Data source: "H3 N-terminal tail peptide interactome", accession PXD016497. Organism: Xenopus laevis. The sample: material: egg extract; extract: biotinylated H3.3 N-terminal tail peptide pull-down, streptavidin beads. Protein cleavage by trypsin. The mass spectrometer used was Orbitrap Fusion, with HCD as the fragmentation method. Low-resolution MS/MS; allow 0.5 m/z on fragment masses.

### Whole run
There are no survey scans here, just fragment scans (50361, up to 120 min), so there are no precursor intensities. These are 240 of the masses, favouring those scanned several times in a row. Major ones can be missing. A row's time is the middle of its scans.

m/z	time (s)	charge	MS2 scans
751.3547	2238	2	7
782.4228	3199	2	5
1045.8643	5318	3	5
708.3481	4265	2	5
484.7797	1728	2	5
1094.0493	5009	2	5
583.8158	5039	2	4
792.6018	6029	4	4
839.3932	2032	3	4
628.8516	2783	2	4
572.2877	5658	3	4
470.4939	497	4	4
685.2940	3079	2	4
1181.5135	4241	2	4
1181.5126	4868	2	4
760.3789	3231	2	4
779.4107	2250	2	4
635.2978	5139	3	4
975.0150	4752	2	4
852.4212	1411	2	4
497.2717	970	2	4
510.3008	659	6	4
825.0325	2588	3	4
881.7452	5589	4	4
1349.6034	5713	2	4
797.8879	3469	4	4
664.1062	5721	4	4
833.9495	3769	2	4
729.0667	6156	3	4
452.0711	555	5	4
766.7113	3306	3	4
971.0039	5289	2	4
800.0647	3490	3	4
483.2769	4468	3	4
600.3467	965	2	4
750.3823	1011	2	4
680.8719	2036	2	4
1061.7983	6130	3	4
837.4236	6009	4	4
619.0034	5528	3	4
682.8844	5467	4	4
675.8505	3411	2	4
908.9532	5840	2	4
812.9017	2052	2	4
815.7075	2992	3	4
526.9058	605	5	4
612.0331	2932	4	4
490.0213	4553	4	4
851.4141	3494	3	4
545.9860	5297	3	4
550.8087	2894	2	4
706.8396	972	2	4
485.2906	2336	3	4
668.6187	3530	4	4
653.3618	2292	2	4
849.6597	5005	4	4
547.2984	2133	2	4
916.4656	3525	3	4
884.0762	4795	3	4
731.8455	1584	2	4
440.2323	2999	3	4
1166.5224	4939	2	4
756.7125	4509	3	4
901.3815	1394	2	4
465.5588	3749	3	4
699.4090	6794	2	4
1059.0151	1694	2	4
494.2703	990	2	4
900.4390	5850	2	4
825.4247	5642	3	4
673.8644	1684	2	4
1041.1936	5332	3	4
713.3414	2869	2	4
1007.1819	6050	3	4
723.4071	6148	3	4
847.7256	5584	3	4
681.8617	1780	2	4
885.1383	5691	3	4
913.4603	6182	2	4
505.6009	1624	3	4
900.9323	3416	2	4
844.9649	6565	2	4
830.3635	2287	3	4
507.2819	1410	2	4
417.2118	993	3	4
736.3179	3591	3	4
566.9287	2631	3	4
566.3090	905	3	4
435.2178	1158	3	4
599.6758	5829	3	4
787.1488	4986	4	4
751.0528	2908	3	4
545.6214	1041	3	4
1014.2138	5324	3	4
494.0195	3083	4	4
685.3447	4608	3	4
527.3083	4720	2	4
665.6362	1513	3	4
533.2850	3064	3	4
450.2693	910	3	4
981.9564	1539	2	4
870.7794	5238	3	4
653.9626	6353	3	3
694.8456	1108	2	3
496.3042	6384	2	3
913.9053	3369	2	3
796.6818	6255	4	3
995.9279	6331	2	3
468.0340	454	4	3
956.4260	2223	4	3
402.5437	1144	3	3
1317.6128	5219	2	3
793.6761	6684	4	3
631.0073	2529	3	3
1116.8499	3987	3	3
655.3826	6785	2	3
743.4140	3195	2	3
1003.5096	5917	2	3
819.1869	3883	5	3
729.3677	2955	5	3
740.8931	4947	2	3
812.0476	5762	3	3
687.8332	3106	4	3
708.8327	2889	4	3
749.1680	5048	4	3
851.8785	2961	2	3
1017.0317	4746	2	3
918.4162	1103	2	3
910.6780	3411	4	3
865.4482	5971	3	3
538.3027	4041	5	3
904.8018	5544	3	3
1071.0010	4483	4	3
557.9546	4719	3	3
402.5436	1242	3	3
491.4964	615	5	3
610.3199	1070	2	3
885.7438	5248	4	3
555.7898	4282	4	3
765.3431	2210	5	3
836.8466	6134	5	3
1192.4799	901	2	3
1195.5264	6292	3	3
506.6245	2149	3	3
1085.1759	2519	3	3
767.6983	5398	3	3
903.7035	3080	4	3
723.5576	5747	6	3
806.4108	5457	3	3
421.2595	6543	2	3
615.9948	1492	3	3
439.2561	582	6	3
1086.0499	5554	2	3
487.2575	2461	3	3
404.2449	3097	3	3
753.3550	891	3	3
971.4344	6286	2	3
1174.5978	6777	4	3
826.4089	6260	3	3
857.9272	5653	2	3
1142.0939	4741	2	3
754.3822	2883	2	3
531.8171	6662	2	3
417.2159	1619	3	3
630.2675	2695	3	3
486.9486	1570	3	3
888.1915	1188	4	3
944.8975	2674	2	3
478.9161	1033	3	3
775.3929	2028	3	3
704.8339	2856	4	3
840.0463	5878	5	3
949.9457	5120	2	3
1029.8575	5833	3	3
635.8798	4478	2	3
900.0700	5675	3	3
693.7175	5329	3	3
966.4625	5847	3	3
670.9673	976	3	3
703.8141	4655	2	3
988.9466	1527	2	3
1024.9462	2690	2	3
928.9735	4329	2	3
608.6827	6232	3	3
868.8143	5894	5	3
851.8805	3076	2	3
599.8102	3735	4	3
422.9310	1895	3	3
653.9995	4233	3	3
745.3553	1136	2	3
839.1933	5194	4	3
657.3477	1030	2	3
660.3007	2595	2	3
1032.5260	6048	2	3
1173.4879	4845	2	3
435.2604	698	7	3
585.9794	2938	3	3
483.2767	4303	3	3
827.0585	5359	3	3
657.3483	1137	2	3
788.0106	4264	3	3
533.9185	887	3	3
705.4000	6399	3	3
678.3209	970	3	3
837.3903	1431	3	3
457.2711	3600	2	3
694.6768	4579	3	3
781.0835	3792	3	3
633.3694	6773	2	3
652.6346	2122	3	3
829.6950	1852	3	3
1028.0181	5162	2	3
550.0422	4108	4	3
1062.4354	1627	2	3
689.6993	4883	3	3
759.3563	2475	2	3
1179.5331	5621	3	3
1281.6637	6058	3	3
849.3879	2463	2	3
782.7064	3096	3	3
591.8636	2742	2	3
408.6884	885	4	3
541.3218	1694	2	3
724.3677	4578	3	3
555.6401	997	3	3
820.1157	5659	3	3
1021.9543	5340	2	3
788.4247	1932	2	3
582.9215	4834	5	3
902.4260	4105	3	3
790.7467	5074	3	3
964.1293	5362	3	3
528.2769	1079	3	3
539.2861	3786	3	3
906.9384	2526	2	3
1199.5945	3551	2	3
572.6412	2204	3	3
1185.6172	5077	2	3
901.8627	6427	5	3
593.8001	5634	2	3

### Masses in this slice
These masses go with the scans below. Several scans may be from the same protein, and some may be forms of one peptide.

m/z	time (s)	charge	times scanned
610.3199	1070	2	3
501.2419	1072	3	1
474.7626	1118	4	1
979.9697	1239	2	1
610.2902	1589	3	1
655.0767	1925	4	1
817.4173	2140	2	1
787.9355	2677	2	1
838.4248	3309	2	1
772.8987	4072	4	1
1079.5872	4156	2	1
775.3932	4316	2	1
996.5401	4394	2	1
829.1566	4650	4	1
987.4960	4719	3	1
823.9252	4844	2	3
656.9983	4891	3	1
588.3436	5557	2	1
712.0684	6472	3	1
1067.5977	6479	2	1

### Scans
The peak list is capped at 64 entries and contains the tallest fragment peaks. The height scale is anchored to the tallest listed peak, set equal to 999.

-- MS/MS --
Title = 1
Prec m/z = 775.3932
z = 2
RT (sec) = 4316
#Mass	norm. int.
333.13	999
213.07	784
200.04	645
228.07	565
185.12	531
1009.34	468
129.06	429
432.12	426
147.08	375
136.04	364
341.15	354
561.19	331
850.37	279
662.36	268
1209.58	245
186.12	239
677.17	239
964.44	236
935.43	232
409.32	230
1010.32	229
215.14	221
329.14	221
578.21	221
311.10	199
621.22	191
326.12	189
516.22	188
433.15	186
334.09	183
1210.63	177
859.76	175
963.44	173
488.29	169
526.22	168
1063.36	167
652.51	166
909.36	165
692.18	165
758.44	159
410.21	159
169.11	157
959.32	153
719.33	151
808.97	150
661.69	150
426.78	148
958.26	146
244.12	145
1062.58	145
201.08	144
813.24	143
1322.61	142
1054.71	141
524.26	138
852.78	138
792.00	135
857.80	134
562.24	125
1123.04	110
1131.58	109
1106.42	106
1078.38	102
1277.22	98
Likeliest peptide: IVLTNPVC[Trioxidation]TEVGEK (90%)
Source protein: protein-synthesizing GTPase (eif2s3.S, Q7ZY57)
Interpreted peaks: 333.13 (y(3)), 213.07 (b(2)), 185.12 (a(2)), 1009.34 (y(9)), 129.06 (y(1)-18), 432.12 (y(4)), 147.08 (y(1)), 561.19 (y(5)), 662.36 (y(6)), 1010.32 (y(9) iso1), 621.22 (b(6)-17), 326.12 (b(3)), 719.33 (b(7)-18), 813.24 (y(7)), 524.26 (b(5)-17), 562.24 (y(5) iso1), 1106.42 (y(10)-17)

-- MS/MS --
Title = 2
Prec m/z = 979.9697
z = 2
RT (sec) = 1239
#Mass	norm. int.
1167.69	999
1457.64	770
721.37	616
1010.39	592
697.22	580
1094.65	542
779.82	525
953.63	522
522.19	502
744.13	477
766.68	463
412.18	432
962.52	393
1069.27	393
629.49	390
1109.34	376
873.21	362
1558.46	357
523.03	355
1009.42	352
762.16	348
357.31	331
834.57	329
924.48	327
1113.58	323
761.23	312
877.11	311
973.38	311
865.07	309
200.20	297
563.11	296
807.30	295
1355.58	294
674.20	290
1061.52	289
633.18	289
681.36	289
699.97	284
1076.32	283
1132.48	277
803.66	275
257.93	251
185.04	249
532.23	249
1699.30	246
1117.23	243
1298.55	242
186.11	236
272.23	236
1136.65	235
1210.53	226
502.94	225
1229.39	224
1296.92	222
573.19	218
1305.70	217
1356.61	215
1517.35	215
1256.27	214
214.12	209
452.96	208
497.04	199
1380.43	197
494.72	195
Likeliest peptide: VNSTTTGMSATTSSTSVAQK (99%)
Source protein: Poly [ADP-ribose] polymerase (XELAEV_18019840mg, A0A974HQF0)
Interpreted peaks: 1167.69 (y(12)), 779.82 (y(16)(2+)), 1009.42 (y(10)), 807.30 (y(8)), 1355.58 (y(14)), 633.18 (y(6) or a(7)), 532.23 (y(5)), 1298.55 (y(13)), 1356.61 (y(14) iso1), 214.12 (b(2))

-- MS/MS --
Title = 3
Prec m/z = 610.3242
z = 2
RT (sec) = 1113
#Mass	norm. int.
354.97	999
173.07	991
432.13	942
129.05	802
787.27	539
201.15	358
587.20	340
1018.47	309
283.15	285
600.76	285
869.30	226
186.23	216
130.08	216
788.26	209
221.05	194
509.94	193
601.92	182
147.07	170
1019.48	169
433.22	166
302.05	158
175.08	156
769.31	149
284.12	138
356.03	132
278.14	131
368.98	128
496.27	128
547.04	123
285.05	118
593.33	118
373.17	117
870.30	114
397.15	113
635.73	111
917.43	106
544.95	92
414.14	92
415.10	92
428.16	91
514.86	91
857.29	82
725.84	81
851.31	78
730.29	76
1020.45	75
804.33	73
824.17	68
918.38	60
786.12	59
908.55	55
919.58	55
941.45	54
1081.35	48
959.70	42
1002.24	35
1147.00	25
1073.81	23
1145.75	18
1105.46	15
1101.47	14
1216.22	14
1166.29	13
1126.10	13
Likeliest peptide: TVTLKEDPGKM as its M+1 isotope (99%)
Source protein: Glutamine--tRNA ligase (MGC69128, Q6PF26)
Interpreted peaks: 173.07 (a(2)), 432.13 (y(4)), 787.27 (b(7)), 201.15 (b(2)), 1018.47 (y(9)), 600.76 (prec-18(2+)), 788.26 (b(7) iso1), 509.94 (y(9)(2+)), 1019.48 (y(9) iso1), 433.22 (y(4) iso1), 302.05 (b(3)), 769.31 (b(7)-18), 278.14 (y(2)), 547.04 (y(5)), 397.15 (b(4)-18), 917.43 (y(8)), 414.14 (y(4)-18), 804.33 (y(7)), 918.38 (y(8) iso1), 941.45 (b(9))

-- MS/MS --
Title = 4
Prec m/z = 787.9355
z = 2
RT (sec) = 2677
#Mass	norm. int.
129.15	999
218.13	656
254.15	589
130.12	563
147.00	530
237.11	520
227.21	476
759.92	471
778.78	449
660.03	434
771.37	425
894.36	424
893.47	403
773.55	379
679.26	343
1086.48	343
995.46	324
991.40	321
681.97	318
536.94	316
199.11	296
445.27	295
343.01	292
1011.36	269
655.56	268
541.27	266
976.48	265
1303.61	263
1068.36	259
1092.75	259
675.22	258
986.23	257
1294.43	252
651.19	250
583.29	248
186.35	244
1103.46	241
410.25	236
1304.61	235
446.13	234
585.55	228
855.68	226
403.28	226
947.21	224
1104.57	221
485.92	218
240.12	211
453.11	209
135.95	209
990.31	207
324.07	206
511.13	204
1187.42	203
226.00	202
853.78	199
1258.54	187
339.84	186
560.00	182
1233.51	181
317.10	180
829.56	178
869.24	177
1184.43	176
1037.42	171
Likeliest peptide: ASLAESDKITLEVAK (99%)
Source protein: V-type proton ATPase catalytic subunit A (atp6v1a.L, Q4KLX0)
Interpreted peaks: 129.15 (y(1)-18), 218.13 (y(2)), 254.15 (b(3)-18), 147.00 (y(1)), 778.78 (prec-18(2+)), 660.03 (y(6)), 773.55 (y(7)), 679.26 (b(13)(2+)), 343.01 (b(4)), 541.27 (b(6)-18 or y(5)-18), 1303.61 (y(12)), 1103.46 (y(10)), 1304.61 (y(12) iso1), 1258.54 (b(12)), 317.10 (y(3))

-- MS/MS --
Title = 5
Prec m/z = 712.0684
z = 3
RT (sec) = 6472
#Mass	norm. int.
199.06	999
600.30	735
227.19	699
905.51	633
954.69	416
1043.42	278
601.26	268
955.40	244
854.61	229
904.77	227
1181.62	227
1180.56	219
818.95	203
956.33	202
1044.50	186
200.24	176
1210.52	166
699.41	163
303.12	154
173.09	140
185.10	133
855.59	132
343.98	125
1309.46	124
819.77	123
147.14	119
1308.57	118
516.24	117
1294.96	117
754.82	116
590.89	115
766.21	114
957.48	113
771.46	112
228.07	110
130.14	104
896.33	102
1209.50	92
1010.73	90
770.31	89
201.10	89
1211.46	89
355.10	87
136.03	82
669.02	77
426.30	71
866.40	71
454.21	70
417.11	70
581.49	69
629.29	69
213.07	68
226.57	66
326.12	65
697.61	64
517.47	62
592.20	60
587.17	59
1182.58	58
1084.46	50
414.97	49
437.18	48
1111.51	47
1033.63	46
Likeliest peptide: LLVTAEDVLHSWAVPSLGVK (99%)
Source protein: Cytochrome c oxidase subunit 2 (mt-co2, P00407)
Interpreted peaks: 199.06 (a(2)), 600.30 (y(6)), 227.19 (b(2)), 954.69 (y(18)(2+)), 1043.42 (y(10)), 601.26 (y(6) iso1), 854.61 (y(16)(2+)), 904.77 (y(17)(2+)), 1180.56 (y(11)), 818.95 (y(15)(2+)), 1044.50 (y(10) iso1), 699.41 (y(7)), 303.12 (y(3)), 147.14 (y(1)), 754.82 (y(14)(2+)), 590.89 (y(11)(2+)), 770.31 (y(8)), 326.12 (b(3))

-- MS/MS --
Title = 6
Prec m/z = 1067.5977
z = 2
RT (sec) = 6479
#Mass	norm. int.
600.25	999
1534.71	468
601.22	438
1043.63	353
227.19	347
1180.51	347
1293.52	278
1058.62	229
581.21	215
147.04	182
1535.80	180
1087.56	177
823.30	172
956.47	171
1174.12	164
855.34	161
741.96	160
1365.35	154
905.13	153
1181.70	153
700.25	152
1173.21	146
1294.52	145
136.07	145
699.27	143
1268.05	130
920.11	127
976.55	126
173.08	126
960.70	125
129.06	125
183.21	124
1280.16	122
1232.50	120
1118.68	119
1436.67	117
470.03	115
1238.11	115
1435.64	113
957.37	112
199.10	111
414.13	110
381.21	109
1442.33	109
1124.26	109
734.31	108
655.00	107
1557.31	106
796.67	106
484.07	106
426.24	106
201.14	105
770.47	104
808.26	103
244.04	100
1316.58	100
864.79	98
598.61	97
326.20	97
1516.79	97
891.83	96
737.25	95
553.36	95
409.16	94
The same neutral mass as scan 5, in a different charge state and at about the same time. Shared peaks include that scan's b(3), y(1), y(6), y(7), y(8), y(10), y(11) and y(17)(2+).
Likeliest peptide: LLVTAEDVLHSWAVPSLGVK (99%)
Source protein: Cytochrome c oxidase subunit 2 (mt-co2, P00407)
Interpreted peaks: 600.25 (y(6)), 1534.71 (b(14)), 601.22 (y(6) iso1), 1043.63 (y(10)), 227.19 (b(2)), 1180.51 (y(11)), 1293.52 (y(12)), 1058.62 (prec-18(2+)), 147.04 (y(1)), 1535.80 (b(14) iso1), 823.30 (b(8)-18), 956.47 (y(9)), 905.13 (y(17)(2+)), 1181.70 (y(11) iso1), 1294.52 (y(12) iso1), 699.27 (y(7)), 129.06 (y(1)-18), 1436.67 (b(13) iso1), 1435.64 (b(13)), 957.37 (y(9) iso1), 199.10 (a(2)), 770.47 (y(8)), 326.20 (b(3)), 1516.79 (b(14)-18), 409.16 (b(4)-18)

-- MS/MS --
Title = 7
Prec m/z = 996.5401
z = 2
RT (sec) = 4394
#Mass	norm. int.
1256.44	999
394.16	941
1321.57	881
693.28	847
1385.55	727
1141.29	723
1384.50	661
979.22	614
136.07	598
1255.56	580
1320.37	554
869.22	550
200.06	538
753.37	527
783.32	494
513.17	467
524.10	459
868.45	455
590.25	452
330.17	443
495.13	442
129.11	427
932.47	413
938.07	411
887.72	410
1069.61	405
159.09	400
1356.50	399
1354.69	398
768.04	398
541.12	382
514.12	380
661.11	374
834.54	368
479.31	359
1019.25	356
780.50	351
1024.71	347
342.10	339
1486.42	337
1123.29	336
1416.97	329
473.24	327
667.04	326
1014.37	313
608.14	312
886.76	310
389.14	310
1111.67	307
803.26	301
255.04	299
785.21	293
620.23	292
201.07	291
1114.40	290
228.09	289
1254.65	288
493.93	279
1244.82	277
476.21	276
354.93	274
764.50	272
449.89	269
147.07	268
Likeliest peptide: AFTGFIVDANSPGIQIGRK as its M+1 isotope (90%)
Source protein: Medium-chain specific acyl-CoA dehydrogenase, mitochondrial (acadm.L, Q6DEB8)
Interpreted peaks: 1255.56 (y(12)), 753.37 (y(7)-18), 524.10 (b(5)), 868.45 (y(8)), 129.11 (y(1)-18), 1069.61 (y(10)), 1354.69 (y(13)), 342.10 (y(3)-18), 1123.29 (b(11)), 473.24 (y(4)), 620.23 (b(6)-17), 147.07 (y(1))

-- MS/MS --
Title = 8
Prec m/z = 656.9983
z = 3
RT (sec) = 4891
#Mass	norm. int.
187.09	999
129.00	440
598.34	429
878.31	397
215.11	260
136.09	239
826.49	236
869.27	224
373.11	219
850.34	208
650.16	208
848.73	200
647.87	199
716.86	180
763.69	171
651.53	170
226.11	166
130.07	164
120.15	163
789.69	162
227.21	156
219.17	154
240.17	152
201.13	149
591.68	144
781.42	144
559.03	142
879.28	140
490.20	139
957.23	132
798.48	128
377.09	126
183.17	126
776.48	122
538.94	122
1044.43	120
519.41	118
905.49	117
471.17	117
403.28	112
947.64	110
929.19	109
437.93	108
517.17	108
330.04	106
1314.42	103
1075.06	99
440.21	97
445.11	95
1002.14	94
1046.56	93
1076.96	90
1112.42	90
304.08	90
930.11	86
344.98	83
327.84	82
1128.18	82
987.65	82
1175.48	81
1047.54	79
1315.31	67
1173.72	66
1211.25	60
Likeliest peptide: TLGTFEFEGHSLTQFVR (99%)
Source protein: Serine/threonine-protein kinase TOR (mtor.L, A0A1L8FKW5)
Interpreted peaks: 187.09 (a(2)), 878.31 (y(15)(2+)), 215.11 (b(2)), 373.11 (b(4)), 850.34 (y(7)), 650.16 (y(5)), 120.15 (F immonium), 1044.43 (y(9)), 330.04 (y(8)(3+)), 987.65 (y(8)), 1173.72 (y(10))

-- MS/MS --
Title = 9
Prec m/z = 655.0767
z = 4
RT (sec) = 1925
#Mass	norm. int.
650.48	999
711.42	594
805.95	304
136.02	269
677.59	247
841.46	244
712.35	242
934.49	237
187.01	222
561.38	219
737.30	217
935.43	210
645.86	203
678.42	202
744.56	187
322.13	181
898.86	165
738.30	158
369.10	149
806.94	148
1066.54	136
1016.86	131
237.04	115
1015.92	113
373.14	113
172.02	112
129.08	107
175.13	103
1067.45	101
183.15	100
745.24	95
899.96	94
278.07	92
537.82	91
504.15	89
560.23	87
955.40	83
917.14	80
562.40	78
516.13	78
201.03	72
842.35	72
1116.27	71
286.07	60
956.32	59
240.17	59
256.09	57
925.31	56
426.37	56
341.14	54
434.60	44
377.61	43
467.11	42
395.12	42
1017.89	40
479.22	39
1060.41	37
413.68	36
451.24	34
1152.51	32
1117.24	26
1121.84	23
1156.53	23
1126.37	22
Likeliest peptide: QAGEVTYADAHKERPNEGVIEFR as its M+1 isotope (99%)
Source protein: B52-prov protein (srsf6.L, Q7ZXT2)
Interpreted peaks: 650.48 (prec-18(4+)), 711.42 (y(18)(3+)), 805.95 (y(13)(2+)), 136.02 (Y immonium), 841.46 (y(14)(2+)), 934.49 (y(16)(2+)), 561.38 (y(14)(3+)), 737.30 (y(12)(2+)), 744.56 (y(19)(3+)), 322.13 (y(2)), 898.86 (y(15)(2+)), 369.10 (b(4)-17), 1066.54 (y(18)(2+)), 1015.92 (y(17)(2+)), 172.02 (a(2)), 175.13 (y(1)), 183.15 (b(2)-17), 537.82 (y(13)(3+)), 1116.27 (y(19)(2+)), 240.17 (b(3)-17), 1060.41 (y(9)), 451.24 (y(3))

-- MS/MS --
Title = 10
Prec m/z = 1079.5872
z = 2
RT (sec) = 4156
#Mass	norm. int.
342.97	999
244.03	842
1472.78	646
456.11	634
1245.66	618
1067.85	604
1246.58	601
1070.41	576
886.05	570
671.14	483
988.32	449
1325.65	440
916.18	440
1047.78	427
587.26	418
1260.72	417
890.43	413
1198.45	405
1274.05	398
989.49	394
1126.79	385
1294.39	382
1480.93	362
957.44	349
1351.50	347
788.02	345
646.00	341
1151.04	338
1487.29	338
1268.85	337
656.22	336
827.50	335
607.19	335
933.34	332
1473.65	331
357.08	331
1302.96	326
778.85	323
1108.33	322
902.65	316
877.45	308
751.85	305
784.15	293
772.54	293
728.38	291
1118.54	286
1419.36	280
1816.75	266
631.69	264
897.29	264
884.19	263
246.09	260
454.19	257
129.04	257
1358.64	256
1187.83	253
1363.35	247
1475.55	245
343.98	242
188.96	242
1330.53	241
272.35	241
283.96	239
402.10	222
Likeliest peptide: NEVLMVNIGSLSTGGRVNAVK (90%)
Source protein: protein-synthesizing GTPase (eif2s3.S, Q7ZY57)
Interpreted peaks: 342.97 (b(3)), 244.03 (b(2)), 1472.78 (y(15)), 456.11 (b(4)), 1245.66 (y(13)), 1246.58 (y(13) iso1), 1070.41 (prec-18(2+)), 988.32 (y(10)), 587.26 (b(5)), 1473.65 (y(15) iso1), 772.54 (a(7)), 246.09 (y(2)), 129.04 (y(1)-18), 1358.64 (y(14) or b(13))

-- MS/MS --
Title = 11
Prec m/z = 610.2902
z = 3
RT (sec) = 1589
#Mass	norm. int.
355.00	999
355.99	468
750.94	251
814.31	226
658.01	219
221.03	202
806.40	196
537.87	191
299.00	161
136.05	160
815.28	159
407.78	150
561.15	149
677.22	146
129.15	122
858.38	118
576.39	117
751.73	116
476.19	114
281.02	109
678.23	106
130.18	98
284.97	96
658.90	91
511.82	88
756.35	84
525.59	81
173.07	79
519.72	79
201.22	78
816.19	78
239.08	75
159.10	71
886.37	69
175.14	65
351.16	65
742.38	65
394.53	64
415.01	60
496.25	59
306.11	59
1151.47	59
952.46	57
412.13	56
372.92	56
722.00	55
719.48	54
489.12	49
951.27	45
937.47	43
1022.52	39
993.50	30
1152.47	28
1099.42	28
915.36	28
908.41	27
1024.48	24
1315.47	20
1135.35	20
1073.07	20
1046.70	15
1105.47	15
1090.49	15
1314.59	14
Likeliest peptide: LSQWYEAHHGSLNMR (95%)
Source protein: Glucose-6-phosphate isomerase (gpi.L, A0A1L8GL32)
Interpreted peaks: 750.94 (y(12)(2+)), 814.31 (y(7)), 658.01 (y(11)(2+)), 136.05 (Y immonium), 407.78 (y(7)(2+)), 677.22 (y(6)), 858.38 (y(14)(2+)), 576.39 (y(10)(2+)), 476.19 (y(8)(2+)), 511.82 (y(9)(2+)), 173.07 (a(2)), 201.22 (b(2)), 159.10 (W immonium), 175.14 (y(1)), 306.11 (y(2)), 1151.47 (y(10)), 951.27 (y(8)), 1022.52 (y(9)), 1314.59 (y(11))

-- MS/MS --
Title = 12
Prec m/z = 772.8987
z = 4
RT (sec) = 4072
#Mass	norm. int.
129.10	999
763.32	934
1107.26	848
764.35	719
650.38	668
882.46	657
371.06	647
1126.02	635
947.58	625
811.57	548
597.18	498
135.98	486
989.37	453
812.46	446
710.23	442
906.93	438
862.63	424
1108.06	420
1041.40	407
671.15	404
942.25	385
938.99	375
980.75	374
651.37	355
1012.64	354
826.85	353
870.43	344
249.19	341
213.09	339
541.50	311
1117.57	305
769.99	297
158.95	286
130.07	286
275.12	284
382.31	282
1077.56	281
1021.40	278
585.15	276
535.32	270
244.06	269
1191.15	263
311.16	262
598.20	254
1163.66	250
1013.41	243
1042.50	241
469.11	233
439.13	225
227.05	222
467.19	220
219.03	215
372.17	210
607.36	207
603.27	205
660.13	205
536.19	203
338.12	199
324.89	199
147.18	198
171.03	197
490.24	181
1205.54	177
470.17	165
Likeliest peptide: KIEPELESDATITSHDSSTNGLIDFIKK (99%)
Source protein: Glucose-6-phosphate isomerase (gpi.L, A0A1L8GL32)
Interpreted peaks: 763.32 (y(6)), 1107.26 (b(21)(2+)), 650.38 (y(5)), 371.06 (b(3)), 1126.02 (y(21)(2+)), 597.18 (b(5)), 989.37 (y(18)(2+)), 710.23 (b(6)), 906.93 (y(25)(3+)), 1041.40 (b(9)), 938.99 (b(26)(3+) or y(17)(2+)), 651.37 (y(5) iso1), 826.85 (b(15)(2+)), 275.12 (y(2)), 382.31 (y(6)(2+)), 1021.40 (b(19)(2+)), 535.32 (y(4)), 598.20 (b(5) iso1), 1163.66 (b(22)(2+)), 1042.50 (b(9) iso1), 467.19 (y(8)(2+)), 372.17 (b(3) iso1), 607.36 (b(11)(2+))

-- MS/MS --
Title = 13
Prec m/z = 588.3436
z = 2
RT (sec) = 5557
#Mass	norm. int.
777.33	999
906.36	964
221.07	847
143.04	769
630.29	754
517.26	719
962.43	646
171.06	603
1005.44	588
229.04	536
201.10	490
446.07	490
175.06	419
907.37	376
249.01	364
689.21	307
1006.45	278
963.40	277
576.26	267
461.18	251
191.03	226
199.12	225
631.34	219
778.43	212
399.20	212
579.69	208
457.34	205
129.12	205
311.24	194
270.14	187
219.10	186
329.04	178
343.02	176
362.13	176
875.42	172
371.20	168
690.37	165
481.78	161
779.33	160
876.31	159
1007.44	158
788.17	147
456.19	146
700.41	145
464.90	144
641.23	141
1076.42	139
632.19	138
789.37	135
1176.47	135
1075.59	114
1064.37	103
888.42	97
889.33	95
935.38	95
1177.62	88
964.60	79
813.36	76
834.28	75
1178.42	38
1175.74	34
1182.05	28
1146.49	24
Likeliest peptide: AVVEFLASLAR (99%)
Source protein: Chromatin assembly factor 1 subunit B (chaf1b.L, Q07CZ6)
Interpreted peaks: 777.33 (y(7)), 906.36 (y(8)), 143.04 (a(2)), 630.29 (y(6)), 517.26 (y(5)), 171.06 (b(2)), 1005.44 (y(9)), 229.04 (y(2)-17), 446.07 (y(4)), 175.06 (y(1)), 907.37 (y(8) iso1), 1006.45 (y(9) iso1), 631.34 (y(6) iso1), 778.43 (y(7) iso1), 399.20 (b(4)), 270.14 (b(3)), 371.20 (a(4)), 641.23 (b(6)-18), 888.42 (y(8)-18)

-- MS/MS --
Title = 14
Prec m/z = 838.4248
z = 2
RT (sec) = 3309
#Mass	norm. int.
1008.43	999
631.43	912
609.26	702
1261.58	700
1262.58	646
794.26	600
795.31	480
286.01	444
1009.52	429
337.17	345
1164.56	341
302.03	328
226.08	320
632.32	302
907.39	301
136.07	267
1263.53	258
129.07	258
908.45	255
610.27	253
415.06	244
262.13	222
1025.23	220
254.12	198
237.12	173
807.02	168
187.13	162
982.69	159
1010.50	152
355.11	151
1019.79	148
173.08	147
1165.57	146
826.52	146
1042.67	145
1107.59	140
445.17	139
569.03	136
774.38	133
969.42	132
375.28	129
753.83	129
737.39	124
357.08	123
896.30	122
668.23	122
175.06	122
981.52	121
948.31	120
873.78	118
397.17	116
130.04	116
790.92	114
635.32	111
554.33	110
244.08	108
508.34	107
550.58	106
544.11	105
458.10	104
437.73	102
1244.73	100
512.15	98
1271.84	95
Likeliest peptide: [Acetyl]-AGDEPGVTLGQPHLSR (99%)
Source protein: protein-synthesizing GTPase (eif2s3.S, Q7ZY57)
Interpreted peaks: 1008.43 (y(9)), 631.43 (y(12)(2+)), 609.26 (y(5)), 1261.58 (y(12)), 1262.58 (y(12) iso1), 794.26 (y(7)), 286.01 (b(3)), 1009.52 (y(9) iso1), 1164.56 (y(11)), 907.39 (y(8)), 610.27 (y(5) iso1), 415.06 (b(4)), 262.13 (y(2)), 1165.57 (y(11) iso1), 1107.59 (y(10)), 569.03 (b(6)), 375.28 (y(3)), 737.39 (y(6)), 668.23 (b(7)), 175.06 (y(1)), 554.33 (y(10)(2+)), 244.08 (y(2)-18), 512.15 (b(5) or y(4))

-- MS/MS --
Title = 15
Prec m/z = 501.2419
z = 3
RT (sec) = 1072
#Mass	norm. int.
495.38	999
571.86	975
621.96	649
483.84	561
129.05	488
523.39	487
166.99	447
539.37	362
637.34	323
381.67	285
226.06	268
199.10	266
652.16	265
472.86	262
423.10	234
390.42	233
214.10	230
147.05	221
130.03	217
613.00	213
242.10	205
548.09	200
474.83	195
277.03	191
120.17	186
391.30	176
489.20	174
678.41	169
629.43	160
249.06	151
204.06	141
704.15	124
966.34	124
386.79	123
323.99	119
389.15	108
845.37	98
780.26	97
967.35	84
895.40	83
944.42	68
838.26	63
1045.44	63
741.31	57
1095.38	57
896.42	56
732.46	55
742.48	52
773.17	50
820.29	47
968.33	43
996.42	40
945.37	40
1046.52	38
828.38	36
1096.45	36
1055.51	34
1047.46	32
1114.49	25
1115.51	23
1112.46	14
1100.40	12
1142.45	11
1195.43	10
Likeliest peptide: QMFEADKDRFSK (99%)
Source protein: Glucose-6-phosphate isomerase (gpi.L, A0A1L8GL32)
Interpreted peaks: 495.38 (prec-18(3+)), 621.96 (y(10)(2+)), 483.84 (y(8)(2+)), 129.05 (y(1)-18), 539.37 (y(9)-18(2+)), 381.67 (y(6)-18(2+)), 652.16 (y(5)), 147.05 (y(1)), 613.00 (y(10)-18(2+)), 242.10 (b(2)-18), 548.09 (y(9)(2+)), 120.17 (F immonium), 678.41 (b(11)(2+) or y(11)-18(2+)), 204.06 (b(3)(2+)), 704.15 (b(6)-18), 966.34 (y(8)), 389.15 (b(3)-18), 780.26 (y(6)), 967.35 (y(8) iso1), 895.40 (y(7)), 1095.38 (y(9)), 896.42 (y(7) iso1), 1096.45 (y(9) iso1)

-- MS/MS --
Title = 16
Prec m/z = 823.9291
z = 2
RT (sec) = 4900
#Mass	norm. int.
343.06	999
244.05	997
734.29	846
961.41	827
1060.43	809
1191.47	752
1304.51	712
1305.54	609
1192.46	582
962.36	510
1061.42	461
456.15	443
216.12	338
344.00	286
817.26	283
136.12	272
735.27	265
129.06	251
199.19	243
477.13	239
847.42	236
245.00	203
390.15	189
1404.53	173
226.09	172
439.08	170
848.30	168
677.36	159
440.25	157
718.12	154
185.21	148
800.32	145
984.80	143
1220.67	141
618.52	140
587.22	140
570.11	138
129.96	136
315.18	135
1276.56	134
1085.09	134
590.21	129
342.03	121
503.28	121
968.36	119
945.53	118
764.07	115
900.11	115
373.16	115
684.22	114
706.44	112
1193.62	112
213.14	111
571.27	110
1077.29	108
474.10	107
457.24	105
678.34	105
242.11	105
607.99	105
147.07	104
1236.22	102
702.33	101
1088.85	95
Against scan 10, this peptide measures about 511.32 Da lighter. The peaks in common include that scan's b(2), b(3), b(4) and b(5). Shifted by that mass: scan 10's y(10) to 477.13 (y(5) here), y(13) to 734.29 (y(8) here), y(15) to 961.41 (y(10) here).
Likeliest peptide: NEVLMVNIGSLSTGGR (99%)
Source protein: protein-synthesizing GTPase (eif2s3.S, Q7ZY57)
Interpreted peaks: 343.06 (b(3)), 244.05 (b(2)), 734.29 (y(8)), 961.41 (y(10)), 1060.43 (y(11)), 1191.47 (y(12)), 1304.51 (y(13)), 1305.54 (y(13) iso1), 1192.46 (y(12) iso1), 962.36 (y(10) iso1), 1061.42 (y(11) iso1), 456.15 (b(4)), 216.12 (a(2)), 735.27 (y(8) iso1), 477.13 (y(5)), 847.42 (y(9)), 390.15 (y(4)), 226.09 (b(2)-18), 439.08 (b(4)-17), 677.36 (y(7)), 800.32 (b(7)), 587.22 (b(5)), 570.11 (b(5)-17), 315.18 (a(3)), 590.21 (y(6)), 373.16 (y(4)-17), 457.24 (b(4) iso1), 702.33 (y(14)(2+))

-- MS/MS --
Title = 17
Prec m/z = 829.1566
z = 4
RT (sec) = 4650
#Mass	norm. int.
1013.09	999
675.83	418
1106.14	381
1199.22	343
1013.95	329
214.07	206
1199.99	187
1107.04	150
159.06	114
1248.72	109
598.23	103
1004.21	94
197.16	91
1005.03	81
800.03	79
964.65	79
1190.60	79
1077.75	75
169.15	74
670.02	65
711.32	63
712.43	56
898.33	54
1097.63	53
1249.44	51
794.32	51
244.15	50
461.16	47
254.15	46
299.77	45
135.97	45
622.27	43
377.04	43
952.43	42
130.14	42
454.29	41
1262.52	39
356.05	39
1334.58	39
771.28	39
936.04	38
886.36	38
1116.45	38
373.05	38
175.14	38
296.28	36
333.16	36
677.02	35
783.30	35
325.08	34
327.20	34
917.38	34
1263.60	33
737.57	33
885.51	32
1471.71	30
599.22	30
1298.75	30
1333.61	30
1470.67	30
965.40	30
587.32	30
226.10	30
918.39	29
Likeliest peptide: VNYSTGPVVWGEPGTNGQHAFYQLIHQGTR (99%)
Source protein: Glucose-6-phosphate isomerase (gpi.L, A0A1L8GL32)
Interpreted peaks: 1013.09 (y(18)(2+)), 675.83 (y(18)(3+)), 1106.14 (y(20)(2+)), 1199.22 (y(21)(2+)), 214.07 (b(2)), 159.06 (W immonium), 1248.72 (y(22)(2+)), 598.23 (y(5)), 1004.21 (y(18)-18(2+)), 197.16 (b(2)-17), 964.65 (y(17)(2+)), 1077.75 (y(19)(2+)), 711.32 (y(6)), 461.16 (y(4)), 299.77 (y(5)(2+)), 135.97 (Y immonium), 622.27 (b(6)), 377.04 (b(3)), 952.43 (y(8)), 1262.52 (y(10)), 936.04 (y(16)(2+)), 175.14 (y(1)), 333.16 (y(3)), 917.38 (b(9)), 1263.60 (y(10) iso1), 885.51 (y(15)(2+)), 1471.71 (y(12) iso1), 599.22 (y(5) iso1), 1333.61 (y(11)), 1470.67 (y(12))

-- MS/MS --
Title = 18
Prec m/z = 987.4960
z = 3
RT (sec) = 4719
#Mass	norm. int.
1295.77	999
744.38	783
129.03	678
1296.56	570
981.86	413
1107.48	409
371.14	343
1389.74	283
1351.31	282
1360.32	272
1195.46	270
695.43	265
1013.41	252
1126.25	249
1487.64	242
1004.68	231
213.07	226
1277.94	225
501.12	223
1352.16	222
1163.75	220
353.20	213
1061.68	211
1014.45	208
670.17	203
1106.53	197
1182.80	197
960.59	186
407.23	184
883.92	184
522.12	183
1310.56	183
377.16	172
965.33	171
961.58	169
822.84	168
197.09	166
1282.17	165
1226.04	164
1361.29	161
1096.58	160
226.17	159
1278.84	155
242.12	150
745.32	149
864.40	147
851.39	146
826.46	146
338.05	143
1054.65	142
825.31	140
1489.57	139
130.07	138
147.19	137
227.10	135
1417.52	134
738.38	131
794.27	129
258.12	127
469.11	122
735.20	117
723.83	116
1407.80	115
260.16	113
Relative to scan 12, the neutral mass is about 128.10 Da lighter. The peaks in common include scan 12's b(3), b(15)(2+) and b(22)(2+). Moved by the same mass, divided by the ion's charge: that scan's y(2) to 147.19 (y(1) here), y(4) to 407.23 (y(3) here), y(5) to 522.12 (y(4) here), y(21)(2+) to 1061.68 (y(20)(2+) here), y(25)(3+) to 864.40 (y(24)(3+) here).
Likeliest peptide: KIEPELESDATITSHDSSTNGLIDFIK (99%)
Source protein: Glucose-6-phosphate isomerase (gpi.L, A0A1L8GL32)
Interpreted peaks: 1295.77 (y(24)(2+)), 129.03 (y(1)-18), 981.86 (prec-18(3+)), 1107.48 (y(10)), 371.14 (b(3)), 1351.31 (b(25)(2+) or y(25)-18(2+)), 1360.32 (y(25)(2+)), 1126.25 (y(21)(2+)), 1277.94 (b(24)(2+)), 1163.75 (b(22)(2+)), 353.20 (b(3)-18), 1061.68 (y(20)(2+)), 1182.80 (y(22)(2+)), 960.59 (y(18)(2+)), 407.23 (y(3)), 883.92 (b(16)(2+)), 522.12 (y(4)), 242.12 (b(2)), 864.40 (y(24)(3+)), 826.46 (b(15)(2+)), 147.19 (y(1)), 723.83 (y(13)(2+)), 1407.80 (b(26)(2+) or y(26)-18(2+)), 260.16 (y(2))

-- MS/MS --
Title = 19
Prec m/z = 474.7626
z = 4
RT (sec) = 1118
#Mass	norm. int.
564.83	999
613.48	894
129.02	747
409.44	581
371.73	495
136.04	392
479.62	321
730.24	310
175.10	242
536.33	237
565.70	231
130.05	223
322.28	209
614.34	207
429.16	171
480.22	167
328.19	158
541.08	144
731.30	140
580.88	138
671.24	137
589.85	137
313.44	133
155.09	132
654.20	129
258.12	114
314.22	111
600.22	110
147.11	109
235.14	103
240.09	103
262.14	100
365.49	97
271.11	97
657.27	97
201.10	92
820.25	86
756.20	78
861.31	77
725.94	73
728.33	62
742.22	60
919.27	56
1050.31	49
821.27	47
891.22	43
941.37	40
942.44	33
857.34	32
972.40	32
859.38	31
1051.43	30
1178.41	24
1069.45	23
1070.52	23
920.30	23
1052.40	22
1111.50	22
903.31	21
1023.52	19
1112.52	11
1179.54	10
Likeliest peptide: LSLDNTGRPSSPSLAPKR (60%); alternatively EQIKTLNNKFASFIDK (10%)
Different peptides fit this precursor.
Source protein: RabBD domain-containing protein (XELAEV_18047268mg, A0A974BUI4), if the peptide is right
Interpreted peaks under the best match: 564.83 (b(11)(2+)), 613.48 (b(12)(2+)), 175.10 (y(1)), 429.16 (b(4)), 671.24 (y(6)), 657.27 (b(13)(2+)), 201.10 (b(2)), 861.31 (b(17)(2+)), 857.34 (b(8)), 1111.50 (b(11)-17), 1023.52 (b(10)-18), 1112.52 (b(11)-17 iso1)

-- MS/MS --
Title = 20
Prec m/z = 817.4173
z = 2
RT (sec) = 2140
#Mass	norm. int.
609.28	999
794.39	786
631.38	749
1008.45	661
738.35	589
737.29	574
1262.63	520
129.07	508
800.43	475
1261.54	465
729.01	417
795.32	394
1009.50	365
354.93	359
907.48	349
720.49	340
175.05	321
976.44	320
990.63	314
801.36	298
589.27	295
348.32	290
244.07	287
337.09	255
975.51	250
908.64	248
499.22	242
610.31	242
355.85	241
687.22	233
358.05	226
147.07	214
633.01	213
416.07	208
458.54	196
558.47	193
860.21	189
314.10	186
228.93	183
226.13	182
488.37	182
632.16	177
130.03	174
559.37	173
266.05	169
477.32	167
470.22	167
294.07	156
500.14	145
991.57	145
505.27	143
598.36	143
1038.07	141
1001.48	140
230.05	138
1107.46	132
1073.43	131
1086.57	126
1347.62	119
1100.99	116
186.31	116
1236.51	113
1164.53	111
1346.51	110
Compared with scan 14, the neutral mass is about 42.02 Da lighter. Recurring here: that scan's y(6), y(7), y(8), y(9), y(10), y(11), y(12) and y(12)(2+). Moved by the same mass: scan 14's b(3) to 244.07.
Likeliest peptide: AGDEPGVTLGQPHLSR (99%)
Source protein: protein-synthesizing GTPase (eif2s3.S, Q7ZY57)
Interpreted peaks: 609.28 (y(5)), 794.39 (y(7)), 631.38 (y(12)(2+)), 1008.45 (y(9)), 737.29 (y(6)), 129.07 (b(2)), 1261.54 (y(12)), 795.32 (y(7) iso1), 1009.50 (y(9) iso1), 907.48 (y(8)), 175.05 (y(1)), 244.07 (b(3)), 908.64 (y(8) iso1), 499.22 (a(6)), 610.31 (y(5) iso1), 226.13 (b(3)-18), 470.22 (b(5)), 1107.46 (y(10)), 1164.53 (y(11))

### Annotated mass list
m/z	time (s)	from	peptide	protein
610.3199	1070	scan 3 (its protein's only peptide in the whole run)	TVTLKEDPGKM as its M+1 isotope	Glutamine--tRNA ligase (Q6PF26) (rests on one peptide)
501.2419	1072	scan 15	QMFEADKDRFSK	gpi.L
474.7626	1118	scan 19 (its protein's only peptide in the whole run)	LSLDNTGRPSSPSLAPKR (uncertain)	RabBD domain-containing protein (A0A974BUI4), if the peptide is right (rests on one peptide)
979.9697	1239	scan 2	VNSTTTGMSATTSSTSVAQK	Poly [ADP-ribose] polymerase (A0A974HQF0)
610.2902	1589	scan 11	LSQWYEAHHGSLNMR	gpi.L
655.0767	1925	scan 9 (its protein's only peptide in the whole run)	QAGEVTYADAHKERPNEGVIEFR as its M+1 isotope	srsf6.L (rests on one peptide)
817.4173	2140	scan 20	AGDEPGVTLGQPHLSR	eif2s3.S
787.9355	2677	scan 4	ASLAESDKITLEVAK	atp6v1a.L
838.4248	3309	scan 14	[Acetyl]-AGDEPGVTLGQPHLSR	eif2s3.S
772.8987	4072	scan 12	KIEPELESDATITSHDSSTNGLIDFIKK	gpi.L
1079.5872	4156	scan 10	NEVLMVNIGSLSTGGRVNAVK	eif2s3.S
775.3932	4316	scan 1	IVLTNPVC[Trioxidation]TEVGEK	eif2s3.S
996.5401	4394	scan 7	AFTGFIVDANSPGIQIGRK as its M+1 isotope	acadm.L
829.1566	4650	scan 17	VNYSTGPVVWGEPGTNGQHAFYQLIHQGTR	gpi.L
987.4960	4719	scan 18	KIEPELESDATITSHDSSTNGLIDFIK	gpi.L
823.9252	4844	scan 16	NEVLMVNIGSLSTGGR	eif2s3.S
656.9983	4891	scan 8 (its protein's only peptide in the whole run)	TLGTFEFEGHSLTQFVR	mtor.L (rests on one peptide)
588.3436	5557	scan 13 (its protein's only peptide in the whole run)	AVVEFLASLAR	chaf1b.L (rests on one peptide)
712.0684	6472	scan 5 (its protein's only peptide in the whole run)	LLVTAEDVLHSWAVPSLGVK	mt-co2 (rests on one peptide)
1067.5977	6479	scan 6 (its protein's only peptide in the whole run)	LLVTAEDVLHSWAVPSLGVK	mt-co2 (rests on one peptide)

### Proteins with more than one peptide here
- Scans 1, 10, 14, 16 and 20: 4 peptides of protein-synthesizing GTPase (eif2s3.S, Q7ZY57). These scans cover residues 2-17, 401-421 and 427-440 of its 472 residues.
- Scans 11, 12, 15, 17 and 18: 5 peptides of Glucose-6-phosphate isomerase (gpi.L, A0A1L8GL32). These scans cover residues 12-38, 370-399 and 523-550 of its 553 residues.